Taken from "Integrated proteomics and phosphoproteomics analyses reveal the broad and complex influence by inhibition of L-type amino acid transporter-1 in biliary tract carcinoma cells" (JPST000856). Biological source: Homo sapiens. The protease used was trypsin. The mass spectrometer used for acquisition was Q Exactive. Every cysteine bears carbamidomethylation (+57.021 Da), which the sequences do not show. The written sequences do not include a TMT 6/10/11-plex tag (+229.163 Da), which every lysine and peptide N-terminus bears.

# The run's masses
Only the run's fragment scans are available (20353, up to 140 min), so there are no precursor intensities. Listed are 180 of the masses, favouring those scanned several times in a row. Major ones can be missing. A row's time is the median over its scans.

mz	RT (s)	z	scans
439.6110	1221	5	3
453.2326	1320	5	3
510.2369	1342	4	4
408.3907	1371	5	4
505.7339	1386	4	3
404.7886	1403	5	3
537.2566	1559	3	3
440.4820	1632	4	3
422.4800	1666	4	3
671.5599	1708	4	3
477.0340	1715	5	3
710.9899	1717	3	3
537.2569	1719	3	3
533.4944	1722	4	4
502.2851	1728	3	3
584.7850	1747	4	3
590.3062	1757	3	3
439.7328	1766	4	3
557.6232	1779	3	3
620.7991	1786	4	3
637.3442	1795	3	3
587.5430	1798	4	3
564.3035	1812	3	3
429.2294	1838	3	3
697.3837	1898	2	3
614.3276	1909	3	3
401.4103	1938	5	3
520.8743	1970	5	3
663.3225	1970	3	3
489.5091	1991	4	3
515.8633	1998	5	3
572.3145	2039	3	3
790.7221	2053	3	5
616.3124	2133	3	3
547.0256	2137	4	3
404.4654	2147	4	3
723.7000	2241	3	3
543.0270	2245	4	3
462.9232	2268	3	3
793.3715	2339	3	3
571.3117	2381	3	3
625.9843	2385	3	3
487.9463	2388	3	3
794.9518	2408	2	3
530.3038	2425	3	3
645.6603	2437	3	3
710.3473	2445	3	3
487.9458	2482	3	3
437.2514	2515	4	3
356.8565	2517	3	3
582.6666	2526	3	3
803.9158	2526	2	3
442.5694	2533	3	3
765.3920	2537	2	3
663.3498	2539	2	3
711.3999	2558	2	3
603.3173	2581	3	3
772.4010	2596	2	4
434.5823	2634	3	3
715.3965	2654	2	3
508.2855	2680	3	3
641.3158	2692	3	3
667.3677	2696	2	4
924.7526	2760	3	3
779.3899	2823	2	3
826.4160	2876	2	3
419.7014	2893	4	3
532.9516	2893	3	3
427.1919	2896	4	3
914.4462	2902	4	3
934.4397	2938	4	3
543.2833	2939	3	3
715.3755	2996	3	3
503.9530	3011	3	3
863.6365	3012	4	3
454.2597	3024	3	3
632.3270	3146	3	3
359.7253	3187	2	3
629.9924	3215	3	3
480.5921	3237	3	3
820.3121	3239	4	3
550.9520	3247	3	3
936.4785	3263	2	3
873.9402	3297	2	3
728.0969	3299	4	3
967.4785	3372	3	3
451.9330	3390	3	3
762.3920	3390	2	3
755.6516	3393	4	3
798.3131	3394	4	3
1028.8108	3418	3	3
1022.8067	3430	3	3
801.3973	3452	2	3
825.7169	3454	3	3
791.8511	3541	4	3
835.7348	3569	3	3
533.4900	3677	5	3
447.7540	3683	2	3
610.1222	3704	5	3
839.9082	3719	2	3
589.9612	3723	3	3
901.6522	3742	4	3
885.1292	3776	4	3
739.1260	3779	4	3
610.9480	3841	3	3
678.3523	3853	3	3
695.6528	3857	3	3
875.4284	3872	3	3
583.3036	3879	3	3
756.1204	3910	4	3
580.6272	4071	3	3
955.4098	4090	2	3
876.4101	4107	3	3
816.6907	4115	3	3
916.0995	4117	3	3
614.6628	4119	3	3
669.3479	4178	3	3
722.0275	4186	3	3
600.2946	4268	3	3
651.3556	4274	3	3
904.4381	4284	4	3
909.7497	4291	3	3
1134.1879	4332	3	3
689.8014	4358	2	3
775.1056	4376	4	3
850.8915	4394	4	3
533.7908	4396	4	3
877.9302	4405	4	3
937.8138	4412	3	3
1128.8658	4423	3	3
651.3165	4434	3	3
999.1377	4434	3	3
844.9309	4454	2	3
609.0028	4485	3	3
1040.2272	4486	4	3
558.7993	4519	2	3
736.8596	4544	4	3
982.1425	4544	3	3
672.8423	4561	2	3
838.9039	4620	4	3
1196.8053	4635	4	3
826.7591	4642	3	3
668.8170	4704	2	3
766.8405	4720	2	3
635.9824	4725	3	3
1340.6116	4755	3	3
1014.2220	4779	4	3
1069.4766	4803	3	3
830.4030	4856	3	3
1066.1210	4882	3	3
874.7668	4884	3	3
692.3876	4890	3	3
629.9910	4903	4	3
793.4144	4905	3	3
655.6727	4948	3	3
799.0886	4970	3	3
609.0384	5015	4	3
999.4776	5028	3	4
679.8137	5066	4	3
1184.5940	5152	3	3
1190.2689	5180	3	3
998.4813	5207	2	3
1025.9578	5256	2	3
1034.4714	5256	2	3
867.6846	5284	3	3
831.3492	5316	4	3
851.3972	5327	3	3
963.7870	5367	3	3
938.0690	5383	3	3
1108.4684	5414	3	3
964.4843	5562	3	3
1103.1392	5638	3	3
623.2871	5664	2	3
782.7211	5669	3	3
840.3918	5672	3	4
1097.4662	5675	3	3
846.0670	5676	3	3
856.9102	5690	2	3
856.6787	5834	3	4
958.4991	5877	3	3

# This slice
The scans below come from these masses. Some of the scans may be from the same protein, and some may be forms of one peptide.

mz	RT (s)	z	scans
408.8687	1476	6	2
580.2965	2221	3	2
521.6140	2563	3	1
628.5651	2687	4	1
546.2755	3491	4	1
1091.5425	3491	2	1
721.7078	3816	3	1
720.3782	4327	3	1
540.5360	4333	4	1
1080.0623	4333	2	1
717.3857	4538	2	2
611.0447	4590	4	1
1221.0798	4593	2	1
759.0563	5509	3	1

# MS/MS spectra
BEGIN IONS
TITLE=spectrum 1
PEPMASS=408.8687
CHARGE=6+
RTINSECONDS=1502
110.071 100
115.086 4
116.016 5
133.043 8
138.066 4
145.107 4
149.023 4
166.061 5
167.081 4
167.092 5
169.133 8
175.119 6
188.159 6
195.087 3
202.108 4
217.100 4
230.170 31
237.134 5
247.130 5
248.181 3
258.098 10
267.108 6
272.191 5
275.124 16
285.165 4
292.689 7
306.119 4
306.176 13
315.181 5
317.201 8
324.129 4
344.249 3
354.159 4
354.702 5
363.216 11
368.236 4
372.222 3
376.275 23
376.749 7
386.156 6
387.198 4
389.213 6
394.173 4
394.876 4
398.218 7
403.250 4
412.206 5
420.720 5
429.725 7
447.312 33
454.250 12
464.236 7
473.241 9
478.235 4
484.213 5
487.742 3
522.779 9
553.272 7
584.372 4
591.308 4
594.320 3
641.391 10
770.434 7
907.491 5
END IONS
ID: SSS[Phospho]RPCSPVHHHEGHAK 40%; else SS[Phospho]SRPCSPVHHHEGHAK 35%; else SSSRPCS[Phospho]PVHHHEGHAK 20%
The peaks do not settle the modification site.
Fragment matches under the best match: 376.28 (y1); 447.31 (y2); 584.37 (y3); 292.69 (y3^2); 641.39 (y4); 770.43 (y5); 907.49 (y6); 454.25 (y6^2); 522.78 (y7^2); 591.31 (y8^2); 317.20 (b1); 315.18 (b4-H3PO4^2); 167.09 (int(GH-CO)); 195.09 (int(GH)); 237.13 (int(VH)); 247.13 (int(HH-CO)); 267.11 (int(HE)); 275.12 (int(HH)); 306.12 (int(HEG-H2O)); 324.13 (int(HEG)); 110.07 (H immonium); 133.04 (C(cam) immonium); 230.17 (whole tag)

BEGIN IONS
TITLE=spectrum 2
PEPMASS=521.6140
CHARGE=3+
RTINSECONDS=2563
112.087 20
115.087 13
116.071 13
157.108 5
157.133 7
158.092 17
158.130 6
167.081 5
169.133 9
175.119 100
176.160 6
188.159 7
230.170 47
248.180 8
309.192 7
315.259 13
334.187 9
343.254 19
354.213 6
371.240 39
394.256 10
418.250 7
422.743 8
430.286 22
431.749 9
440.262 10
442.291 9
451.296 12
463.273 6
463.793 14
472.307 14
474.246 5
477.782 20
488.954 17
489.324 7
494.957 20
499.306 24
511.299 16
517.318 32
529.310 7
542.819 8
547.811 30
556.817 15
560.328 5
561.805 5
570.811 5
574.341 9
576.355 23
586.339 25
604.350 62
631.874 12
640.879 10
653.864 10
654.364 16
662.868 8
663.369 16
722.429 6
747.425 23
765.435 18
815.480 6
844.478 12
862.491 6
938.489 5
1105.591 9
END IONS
ID: LSSSPPRAS[Phospho]PVR 75%; else LSSS[Phospho]PPRASPVR 20%
The peaks do not settle the modification site.
Fragment matches under the best match: 175.12 (y1); 371.24 (y3); 343.25 (b1); 430.29 (b2); 517.32 (b3); 604.35 (b4); 477.78 (b7^2); 157.11 (y1-H2O); 158.09 (y1-NH3); 354.21 (y3-NH3); 440.26 (y4-H3PO4); 511.30 (y5-H3PO4); 561.81 (y11-H3PO4^2); 499.31 (b3-H2O); 586.34 (b4-H2O); 547.81 (b9-H3PO4^2); 315.26 (a1); 489.32 (a3); 576.36 (a4); 488.95 (parent-H3PO4^3); 112.09 (R-NH3 immonium); 230.17 (whole tag)

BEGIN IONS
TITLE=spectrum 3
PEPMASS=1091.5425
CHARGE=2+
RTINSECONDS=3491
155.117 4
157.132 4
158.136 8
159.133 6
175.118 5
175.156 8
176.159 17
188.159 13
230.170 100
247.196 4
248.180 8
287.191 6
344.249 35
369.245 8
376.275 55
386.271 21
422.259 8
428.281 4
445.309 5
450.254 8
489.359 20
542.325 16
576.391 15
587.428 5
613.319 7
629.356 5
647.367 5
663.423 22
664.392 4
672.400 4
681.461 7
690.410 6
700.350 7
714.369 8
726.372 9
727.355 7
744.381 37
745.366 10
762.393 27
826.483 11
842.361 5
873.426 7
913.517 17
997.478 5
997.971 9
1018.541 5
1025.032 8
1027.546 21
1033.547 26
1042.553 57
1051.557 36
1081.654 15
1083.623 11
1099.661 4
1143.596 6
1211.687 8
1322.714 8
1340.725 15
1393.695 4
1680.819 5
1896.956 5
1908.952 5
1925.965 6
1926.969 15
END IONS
ID: RSSS[Phospho]DEQGLSYSSLK 35%; else RSS[Phospho]SDEQGLSYSSLK 30%; else RS[Phospho]SSDEQGLSYSSLK 30%
The peaks do not settle the modification site.
Fragment matches under the best match: 376.28 (y1); 489.36 (y2); 576.39 (y3); 663.42 (y4); 826.48 (y5); 913.52 (y6); 1083.62 (y8); 1211.69 (y9); 1340.73 (y10); 386.27 (b1); 842.36 (b5); 1322.71 (y10-H2O); 629.36 (b4-H3PO4); 744.38 (b5-H3PO4); 873.43 (b6-H3PO4); 445.31 (a2); 1042.55 (parent-H3PO4^2); 230.17 (whole tag)

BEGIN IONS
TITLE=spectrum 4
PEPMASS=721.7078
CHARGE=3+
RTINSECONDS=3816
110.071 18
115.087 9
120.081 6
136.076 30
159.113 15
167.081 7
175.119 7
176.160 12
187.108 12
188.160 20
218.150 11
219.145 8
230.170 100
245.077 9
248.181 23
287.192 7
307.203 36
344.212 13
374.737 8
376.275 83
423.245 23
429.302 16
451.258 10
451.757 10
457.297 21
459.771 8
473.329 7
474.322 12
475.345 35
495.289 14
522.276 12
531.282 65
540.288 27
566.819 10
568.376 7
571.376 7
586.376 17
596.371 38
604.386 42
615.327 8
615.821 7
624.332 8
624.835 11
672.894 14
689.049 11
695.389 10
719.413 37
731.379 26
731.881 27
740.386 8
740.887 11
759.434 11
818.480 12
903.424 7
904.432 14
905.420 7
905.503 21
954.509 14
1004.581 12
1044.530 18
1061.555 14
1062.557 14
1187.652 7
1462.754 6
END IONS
ID: GGIRYS[Phospho]TDVSVDEVK 95%
Fragment matches: 376.28 (y1); 475.35 (y2); 604.39 (y3); 719.41 (y4); 818.48 (y5); 1004.58 (y7); 287.19 (b1); 344.21 (b2); 457.30 (b3); 307.20 (b4^2); 586.38 (y3-H2O); 596.37 (b4-NH3); 759.43 (b5-NH3); 423.25 (b6-H3PO4^2); 1061.56 (b8-H3PO4); 531.28 (b8-H3PO4^2); 624.33 (b10-H3PO4^2); 731.38 (b12-H3PO4^2); 429.30 (a3); 689.05 (parent-H3PO4^3); 159.11 (int(VS-CO)); 187.11 (int(VS)); 245.08 (int(DE)); 136.08 (Y immonium); 230.17 (whole tag); 624.84 (b10-H3PO4^2 iso1); 731.88 (b12-H3PO4^2 iso1); 1062.56 (b8-H3PO4 iso1)

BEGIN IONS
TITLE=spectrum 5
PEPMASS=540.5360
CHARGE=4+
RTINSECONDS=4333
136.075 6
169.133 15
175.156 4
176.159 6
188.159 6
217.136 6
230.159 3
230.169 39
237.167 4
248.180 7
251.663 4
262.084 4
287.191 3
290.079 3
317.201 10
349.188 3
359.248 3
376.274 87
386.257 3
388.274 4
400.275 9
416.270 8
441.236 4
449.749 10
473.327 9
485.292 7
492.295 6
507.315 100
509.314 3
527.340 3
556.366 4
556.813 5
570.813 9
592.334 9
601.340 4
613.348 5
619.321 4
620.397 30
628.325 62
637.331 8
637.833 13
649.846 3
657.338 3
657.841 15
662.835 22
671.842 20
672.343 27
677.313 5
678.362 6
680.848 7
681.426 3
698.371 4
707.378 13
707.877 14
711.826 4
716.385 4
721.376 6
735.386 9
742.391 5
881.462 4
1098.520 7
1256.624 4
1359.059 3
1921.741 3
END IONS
ID: SVS[Phospho]QERLEDSVLMK 99%
Fragment matches: 376.27 (y1); 507.32 (y2); 620.40 (y3); 317.20 (b1); 416.27 (b2); 677.31 (b9^2); 359.25 (y1-NH3); 716.39 (y10-NH3^2); 485.29 (b3-H3PO4); 613.35 (b4-H3PO4); 742.39 (b5-H3PO4); 449.75 (b6-H3PO4^2); 570.81 (b8-H3PO4^2); 628.33 (b9-H3PO4^2); 671.84 (b10-H3PO4^2); 711.83 (b10-H2O^2); 721.38 (b11-H3PO4^2); 388.27 (a2); 230.17 (whole tag); 672.34 (b10-H3PO4^2 iso1)

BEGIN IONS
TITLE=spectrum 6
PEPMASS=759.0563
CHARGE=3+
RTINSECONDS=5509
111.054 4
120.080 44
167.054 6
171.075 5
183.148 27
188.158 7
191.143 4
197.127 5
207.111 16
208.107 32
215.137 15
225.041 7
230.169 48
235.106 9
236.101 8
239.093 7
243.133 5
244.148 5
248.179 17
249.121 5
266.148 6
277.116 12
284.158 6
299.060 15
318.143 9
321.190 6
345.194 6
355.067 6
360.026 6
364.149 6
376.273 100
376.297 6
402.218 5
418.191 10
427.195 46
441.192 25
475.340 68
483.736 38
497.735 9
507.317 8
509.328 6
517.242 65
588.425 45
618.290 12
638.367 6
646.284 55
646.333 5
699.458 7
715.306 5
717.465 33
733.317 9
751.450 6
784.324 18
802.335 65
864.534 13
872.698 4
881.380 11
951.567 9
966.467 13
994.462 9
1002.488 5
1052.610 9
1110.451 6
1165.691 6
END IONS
ID: DGDESS[Phospho]PILTSFELVK 98%
Fragment matches: 376.27 (y1); 475.34 (y2); 588.43 (y3); 717.47 (y4); 864.53 (y5); 951.57 (y6); 1052.61 (y7); 1165.69 (y8); 345.19 (b1); 402.22 (b2); 517.24 (b3); 646.28 (b4); 733.32 (b5); 1110.45 (b8); 699.46 (y4-H2O); 715.31 (b5-H2O); 802.34 (b6-H3PO4); 618.29 (a4); 197.13 (int(LT-H2O)); 207.11 (int(SF-CO)); 215.14 (int(LT)); 235.11 (int(SF)); 243.13 (int(EL)); 249.12 (int(FE-CO)); 277.12 (int(FE)); 364.15 (int(SFE)); 120.08 (F immonium); 230.17 (whole tag)

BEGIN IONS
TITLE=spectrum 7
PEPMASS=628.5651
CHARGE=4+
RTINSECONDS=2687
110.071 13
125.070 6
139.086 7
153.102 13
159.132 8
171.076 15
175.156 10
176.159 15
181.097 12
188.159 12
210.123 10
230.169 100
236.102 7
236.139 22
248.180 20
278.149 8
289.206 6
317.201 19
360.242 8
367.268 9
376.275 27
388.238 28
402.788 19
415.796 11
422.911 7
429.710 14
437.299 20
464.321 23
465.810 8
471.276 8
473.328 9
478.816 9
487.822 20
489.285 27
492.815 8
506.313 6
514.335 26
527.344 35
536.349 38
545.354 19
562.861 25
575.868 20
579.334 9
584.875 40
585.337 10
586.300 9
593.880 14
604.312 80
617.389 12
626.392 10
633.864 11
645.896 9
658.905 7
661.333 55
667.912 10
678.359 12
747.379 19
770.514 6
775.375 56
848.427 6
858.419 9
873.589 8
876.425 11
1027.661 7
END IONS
ID: SATDGNTSTT[Phospho]PPTS[Phospho]AKK 65%; else SATDGNTS[Phospho]TTPPTS[Phospho]AKK 15%; else SATDGNTST[Phospho]TPPTS[Phospho]AKK 15%
The peaks do not settle the modification site.
Fragment matches under the best match: 376.28 (y1); 367.27 (y2^2); 402.79 (y3^2); 585.34 (y6^2); 633.86 (y7^2); 422.91 (y7^3); 317.20 (b1); 388.24 (b2); 489.29 (b3); 604.31 (b4); 661.33 (b5); 775.38 (b6); 876.43 (b7); 873.59 (y4-H3PO4); 437.30 (y4-H3PO4^2); 487.82 (y5-H3PO4^2); 536.35 (y6-H3PO4^2); 584.88 (y7-H3PO4^2); 471.28 (b3-H2O); 586.30 (b4-H2O); 858.42 (b7-H2O); 289.21 (a1); 360.24 (a2); 747.38 (a6); 848.43 (a7); 230.17 (whole tag)

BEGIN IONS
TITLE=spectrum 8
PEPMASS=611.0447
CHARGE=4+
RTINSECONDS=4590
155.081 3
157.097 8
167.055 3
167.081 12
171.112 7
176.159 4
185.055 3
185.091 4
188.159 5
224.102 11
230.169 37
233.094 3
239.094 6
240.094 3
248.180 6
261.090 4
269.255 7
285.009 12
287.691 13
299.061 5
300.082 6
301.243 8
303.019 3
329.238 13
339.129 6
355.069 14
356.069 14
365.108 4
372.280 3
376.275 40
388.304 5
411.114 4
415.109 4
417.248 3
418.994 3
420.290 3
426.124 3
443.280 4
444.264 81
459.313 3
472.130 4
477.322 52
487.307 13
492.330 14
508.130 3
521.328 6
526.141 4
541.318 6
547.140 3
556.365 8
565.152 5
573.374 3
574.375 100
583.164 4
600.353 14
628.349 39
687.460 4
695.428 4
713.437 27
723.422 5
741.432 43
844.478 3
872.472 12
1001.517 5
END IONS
ID: VDPSLMEDSDDGPS[Phospho]LPTK 55%; else VDPSLMEDS[Phospho]DDGPSLPTK 45%
The peaks do not settle the modification site.
Fragment matches under the best match: 376.28 (y1); 477.32 (y2); 574.38 (y3); 287.69 (y3^2); 687.46 (y4); 329.24 (b1); 444.26 (b2); 541.32 (b3); 628.35 (b4); 741.43 (b5); 872.47 (b6); 1001.52 (b7); 459.31 (y2-H2O); 556.37 (y3-H2O); 723.42 (b5-H2O); 301.24 (a1); 600.35 (a4); 713.44 (a5); 844.48 (a6); 155.08 (int(GP)); 157.10 (int(PS-CO)); 167.08 (int(PS-H2O)); 185.09 (int(PS)); 233.09 (int(ME-CO)); 261.09 (int(ME)); 230.17 (whole tag)

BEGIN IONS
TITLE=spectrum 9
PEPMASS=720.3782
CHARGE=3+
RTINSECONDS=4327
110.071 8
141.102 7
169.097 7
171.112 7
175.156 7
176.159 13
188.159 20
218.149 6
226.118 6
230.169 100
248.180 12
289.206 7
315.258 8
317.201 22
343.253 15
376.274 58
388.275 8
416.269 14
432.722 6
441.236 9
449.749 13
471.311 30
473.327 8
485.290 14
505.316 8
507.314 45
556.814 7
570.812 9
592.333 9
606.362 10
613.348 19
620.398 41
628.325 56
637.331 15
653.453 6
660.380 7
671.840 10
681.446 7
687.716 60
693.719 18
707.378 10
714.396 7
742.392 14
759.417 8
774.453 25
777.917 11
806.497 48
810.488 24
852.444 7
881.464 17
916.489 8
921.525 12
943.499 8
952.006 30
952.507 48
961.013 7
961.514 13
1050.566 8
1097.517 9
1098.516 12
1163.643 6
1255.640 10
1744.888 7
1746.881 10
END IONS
Same neutral mass as scan 5, in a different charge state and at about the same time. Shared peaks include scan 5's b1, b2, y1, y2 and y3.
ID: SVS[Phospho]QERLEDSVLMK 99%
Fragment matches: 376.27 (y1); 507.31 (y2); 620.40 (y3); 806.50 (y5); 921.53 (y6); 1050.57 (y7); 1163.64 (y8); 660.38 (y9^2); 317.20 (b1); 416.27 (b2); 485.29 (b3-H3PO4); 613.35 (b4-H3PO4); 742.39 (b5-H3PO4); 449.75 (b6-H3PO4^2); 570.81 (b8-H3PO4^2); 1255.64 (b9-H3PO4); 628.33 (b9-H3PO4^2); 671.84 (b10-H3PO4^2); 777.92 (b12-H3PO4^2); 289.21 (a1); 388.28 (a2); 687.72 (parent-H3PO4^3); 230.17 (whole tag)

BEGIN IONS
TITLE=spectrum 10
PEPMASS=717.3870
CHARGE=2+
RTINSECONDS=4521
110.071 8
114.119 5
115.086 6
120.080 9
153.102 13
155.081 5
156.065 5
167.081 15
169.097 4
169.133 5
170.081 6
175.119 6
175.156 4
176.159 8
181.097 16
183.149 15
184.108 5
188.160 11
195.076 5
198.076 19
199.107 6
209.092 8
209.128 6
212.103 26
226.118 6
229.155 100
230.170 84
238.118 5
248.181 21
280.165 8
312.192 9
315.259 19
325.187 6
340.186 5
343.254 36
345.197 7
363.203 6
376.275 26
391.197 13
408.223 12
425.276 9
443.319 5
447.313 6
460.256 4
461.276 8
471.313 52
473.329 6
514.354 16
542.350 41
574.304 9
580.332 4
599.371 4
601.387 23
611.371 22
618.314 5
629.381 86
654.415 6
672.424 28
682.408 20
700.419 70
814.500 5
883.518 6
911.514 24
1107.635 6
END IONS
ID: LQASAPNLT[Phospho]PI 99%
Fragment matches: 229.16 (y2); 343.25 (b1); 471.31 (b2); 542.35 (b3); 629.38 (b4); 700.42 (b5); 911.51 (b7); 312.19 (y3-H3PO4); 425.28 (y4-H3PO4); 611.37 (b4-H2O); 682.41 (b5-H2O); 1107.64 (b9-H3PO4); 315.26 (a1); 443.32 (a2); 514.35 (a3); 601.39 (a4); 672.42 (a5); 883.52 (a7); 169.10 (int(AP)); 184.11 (int(PN-CO)); 212.10 (int(PN)); 325.19 (int(PNL)); 230.17 (whole tag)

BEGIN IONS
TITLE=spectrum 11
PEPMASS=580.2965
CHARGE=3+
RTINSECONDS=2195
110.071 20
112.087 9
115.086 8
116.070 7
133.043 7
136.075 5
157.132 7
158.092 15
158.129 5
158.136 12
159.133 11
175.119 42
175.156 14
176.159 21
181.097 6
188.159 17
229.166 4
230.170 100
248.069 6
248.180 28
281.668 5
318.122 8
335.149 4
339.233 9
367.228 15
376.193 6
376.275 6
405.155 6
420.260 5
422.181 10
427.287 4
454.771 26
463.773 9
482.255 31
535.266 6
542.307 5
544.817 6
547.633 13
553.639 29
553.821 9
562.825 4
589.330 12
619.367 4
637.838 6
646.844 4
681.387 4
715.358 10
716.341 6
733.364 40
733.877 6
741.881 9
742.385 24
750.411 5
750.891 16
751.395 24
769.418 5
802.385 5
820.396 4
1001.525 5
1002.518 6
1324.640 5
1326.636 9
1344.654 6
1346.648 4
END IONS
ID: HN[Deamidated]KS[Phospho]PTLSCR 90%
Fragment matches: 175.12 (y1); 335.15 (y2); 422.18 (y3); 535.27 (y4); 733.36 (y6); 367.23 (b1); 482.26 (b2); 420.26 (b3^2); 158.09 (y1-NH3); 318.12 (y2-NH3); 405.16 (y3-NH3); 715.36 (y6-H2O); 716.34 (y6-NH3); 802.39 (y7-H3PO4); 637.84 (y9-H3PO4^2); 454.77 (b4-H3PO4^2); 553.82 (b6-H3PO4^2); 339.23 (a1); 547.63 (parent-H3PO4^3); 110.07 (H immonium); 112.09 (R-NH3 immonium); 133.04 (C(cam) immonium); 230.17 (whole tag)

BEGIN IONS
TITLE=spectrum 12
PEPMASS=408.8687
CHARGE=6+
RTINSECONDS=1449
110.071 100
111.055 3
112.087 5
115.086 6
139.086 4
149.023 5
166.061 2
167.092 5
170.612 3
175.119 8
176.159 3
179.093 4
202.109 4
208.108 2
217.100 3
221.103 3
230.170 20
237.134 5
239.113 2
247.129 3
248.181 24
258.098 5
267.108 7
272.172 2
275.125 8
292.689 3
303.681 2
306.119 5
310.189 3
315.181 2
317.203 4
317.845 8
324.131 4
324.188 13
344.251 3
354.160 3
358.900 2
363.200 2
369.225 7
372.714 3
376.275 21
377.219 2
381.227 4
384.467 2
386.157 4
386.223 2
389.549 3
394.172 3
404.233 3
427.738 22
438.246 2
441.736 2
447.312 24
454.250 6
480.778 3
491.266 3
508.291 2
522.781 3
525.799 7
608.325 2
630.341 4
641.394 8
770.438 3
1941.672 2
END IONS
ID: SSSRPCS[Phospho]PVHHHEGHAK 99%
Fragment matches: 376.28 (y1); 447.31 (y2); 292.69 (y3^2); 641.39 (y4); 770.44 (y5); 454.25 (y6^2); 522.78 (y7^2); 317.20 (b1); 404.23 (b2); 491.27 (b3); 324.19 (b4^2); 372.71 (b5^2); 386.22 (b2-H2O); 630.34 (b4-NH3); 315.18 (b4-H2O^2); 237.13 (int(VH)); 239.11 (int(HE-CO)); 247.13 (int(HH-CO)); 267.11 (int(HE)); 275.13 (int(HH)); 306.12 (int(HEG-H2O)); 324.13 (int(HEG)); 110.07 (H immonium); 112.09 (R-NH3 immonium); 230.17 (whole tag)

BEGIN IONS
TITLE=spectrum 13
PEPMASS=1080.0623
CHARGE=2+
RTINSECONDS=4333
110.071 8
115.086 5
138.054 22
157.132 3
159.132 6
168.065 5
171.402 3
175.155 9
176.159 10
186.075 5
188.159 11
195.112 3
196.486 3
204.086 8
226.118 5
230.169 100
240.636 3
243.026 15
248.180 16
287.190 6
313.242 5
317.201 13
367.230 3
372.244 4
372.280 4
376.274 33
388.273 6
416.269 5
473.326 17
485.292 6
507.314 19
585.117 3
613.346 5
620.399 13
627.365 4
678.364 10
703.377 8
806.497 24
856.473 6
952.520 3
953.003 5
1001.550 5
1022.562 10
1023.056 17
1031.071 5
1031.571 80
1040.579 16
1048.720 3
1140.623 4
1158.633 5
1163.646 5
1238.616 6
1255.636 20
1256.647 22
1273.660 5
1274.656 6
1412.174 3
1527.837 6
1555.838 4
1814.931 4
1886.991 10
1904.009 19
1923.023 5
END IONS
The same neutral mass as scan 9, in a different charge state and at about the same time. The peaks in common include that scan's b1, b2, y1, y2, y3, y5 and y8.
ID: SVS[Phospho]QERLEDSVLMK 99%
Fragment matches: 376.27 (y1); 507.31 (y2); 620.40 (y3); 806.50 (y5); 1163.65 (y8); 317.20 (b1); 416.27 (b2); 485.29 (b3-H3PO4); 613.35 (b4-H3PO4); 1140.62 (b8-H3PO4); 1255.64 (b9-H3PO4); 388.27 (a2); 1031.07 (parent-H3PO4^2); 230.17 (whole tag); 1256.65 (b9-H3PO4 iso1)

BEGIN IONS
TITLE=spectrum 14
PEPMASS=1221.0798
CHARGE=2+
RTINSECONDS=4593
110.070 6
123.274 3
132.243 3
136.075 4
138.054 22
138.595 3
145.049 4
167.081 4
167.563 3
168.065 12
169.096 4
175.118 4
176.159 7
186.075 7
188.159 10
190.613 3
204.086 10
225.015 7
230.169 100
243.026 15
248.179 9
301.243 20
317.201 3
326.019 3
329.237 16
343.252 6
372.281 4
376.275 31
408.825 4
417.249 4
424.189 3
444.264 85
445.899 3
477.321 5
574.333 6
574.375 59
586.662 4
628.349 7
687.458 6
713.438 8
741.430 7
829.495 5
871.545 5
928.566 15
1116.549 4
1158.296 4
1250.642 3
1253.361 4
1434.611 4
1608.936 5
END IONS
ID: VDPSLMEDS[Phospho]DDGPSLPTK 99%
Fragment matches: 376.28 (y1); 477.32 (y2); 574.38 (y3); 687.46 (y4); 871.55 (y6); 928.57 (y7); 329.24 (b1); 444.26 (b2); 628.35 (b4); 741.43 (b5); 1116.55 (b8); 301.24 (a1); 713.44 (a5); 230.17 (whole tag)

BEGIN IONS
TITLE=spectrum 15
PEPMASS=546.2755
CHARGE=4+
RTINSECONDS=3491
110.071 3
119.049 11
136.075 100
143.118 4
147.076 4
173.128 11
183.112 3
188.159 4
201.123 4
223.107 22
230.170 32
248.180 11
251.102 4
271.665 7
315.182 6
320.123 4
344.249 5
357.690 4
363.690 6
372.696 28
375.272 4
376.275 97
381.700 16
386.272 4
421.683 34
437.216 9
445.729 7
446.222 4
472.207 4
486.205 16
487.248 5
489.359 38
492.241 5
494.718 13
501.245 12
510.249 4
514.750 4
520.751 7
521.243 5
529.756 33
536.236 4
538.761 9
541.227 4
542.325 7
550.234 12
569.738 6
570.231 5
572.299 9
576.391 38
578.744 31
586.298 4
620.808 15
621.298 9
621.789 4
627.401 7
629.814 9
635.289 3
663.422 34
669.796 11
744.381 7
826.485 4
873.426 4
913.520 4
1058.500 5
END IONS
ID: RSS[Phospho]SDEQGLSYSSLK 50%; else RS[Phospho]SSDEQGLSYSSLK 40%
The peaks do not settle the modification site.
Fragment matches under the best match: 376.28 (y1); 489.36 (y2); 576.39 (y3); 663.42 (y4); 826.49 (y5); 913.52 (y6); 386.27 (b1); 421.68 (b5^2); 486.21 (b6^2); 550.23 (b7^2); 578.74 (b8^2); 635.29 (b9^2); 271.67 (b3-H3PO4^2); 315.18 (b4-H3PO4^2); 744.38 (b5-H3PO4); 372.70 (b5-H3PO4^2); 873.43 (b6-H3PO4); 437.22 (b6-H3PO4^2); 501.25 (b7-H3PO4^2); 541.23 (b7-H2O^2); 1058.50 (b8-H3PO4); 529.76 (b8-H3PO4^2); 569.74 (b8-H2O^2); 570.23 (b8-NH3^2); 586.30 (b9-H3PO4^2); 629.81 (b10-H3PO4^2); 669.80 (b10-H2O^2); 173.13 (int(LS-CO)); 183.11 (int(LS-H2O)); 201.12 (int(LS)); 223.11 (int(SY-CO)); 251.10 (int(SY)); 136.08 (Y immonium); 230.17 (whole tag)

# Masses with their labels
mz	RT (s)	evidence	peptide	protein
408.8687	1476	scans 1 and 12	SSSRPCS[Phospho]PVHHHEGHAK	USP20
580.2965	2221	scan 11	HN[Deamidated]KS[Phospho]PTLSCR	ARHGAP21
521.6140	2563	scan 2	LSSSPPRAS[Phospho]PVR (site uncertain)	USP20
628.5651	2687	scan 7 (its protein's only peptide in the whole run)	SATDGNTSTT[Phospho]PPTS[Phospho]AKK (site uncertain)	CUL4B (rests on one peptide)
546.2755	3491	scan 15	RSS[Phospho]SDEQGLSYSSLK (site uncertain)	IL1RAP
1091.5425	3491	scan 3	RSSS[Phospho]DEQGLSYSSLK (site uncertain)	IL1RAP
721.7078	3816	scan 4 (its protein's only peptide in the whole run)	GGIRYS[Phospho]TDVSVDEVK	GLUD2 (or a close relative) (rests on one peptide)
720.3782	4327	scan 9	SVS[Phospho]QERLEDSVLMK	ARHGAP21
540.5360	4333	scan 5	SVS[Phospho]QERLEDSVLMK	ARHGAP21
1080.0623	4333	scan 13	SVS[Phospho]QERLEDSVLMK	ARHGAP21
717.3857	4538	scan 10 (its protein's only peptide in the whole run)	LQASAPNLT[Phospho]PI	GJB3 (rests on one peptide)
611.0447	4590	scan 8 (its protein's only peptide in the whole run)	VDPSLMEDSDDGPS[Phospho]LPTK (site uncertain)	RER1 (rests on one peptide)
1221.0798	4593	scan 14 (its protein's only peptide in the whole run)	VDPSLMEDS[Phospho]DDGPSLPTK	RER1 (rests on one peptide)
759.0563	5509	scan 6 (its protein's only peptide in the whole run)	DGDESS[Phospho]PILTSFELVK	PIK3C3 (rests on one peptide)

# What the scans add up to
- Scans 1, 2 and 12: 2 peptides of Ubiquitin carboxyl-terminal hydrolase 20 (USP20, Q9Y2K6). These scans cover residues 388-416 of its 914 residues.
- Scans 5, 9, 11 and 13: 2 peptides of Rho GTPase-activating protein 21 (ARHGAP21, Q5T5U3). These scans cover residues 457-470 and 1511-1520 of its 1958 residues.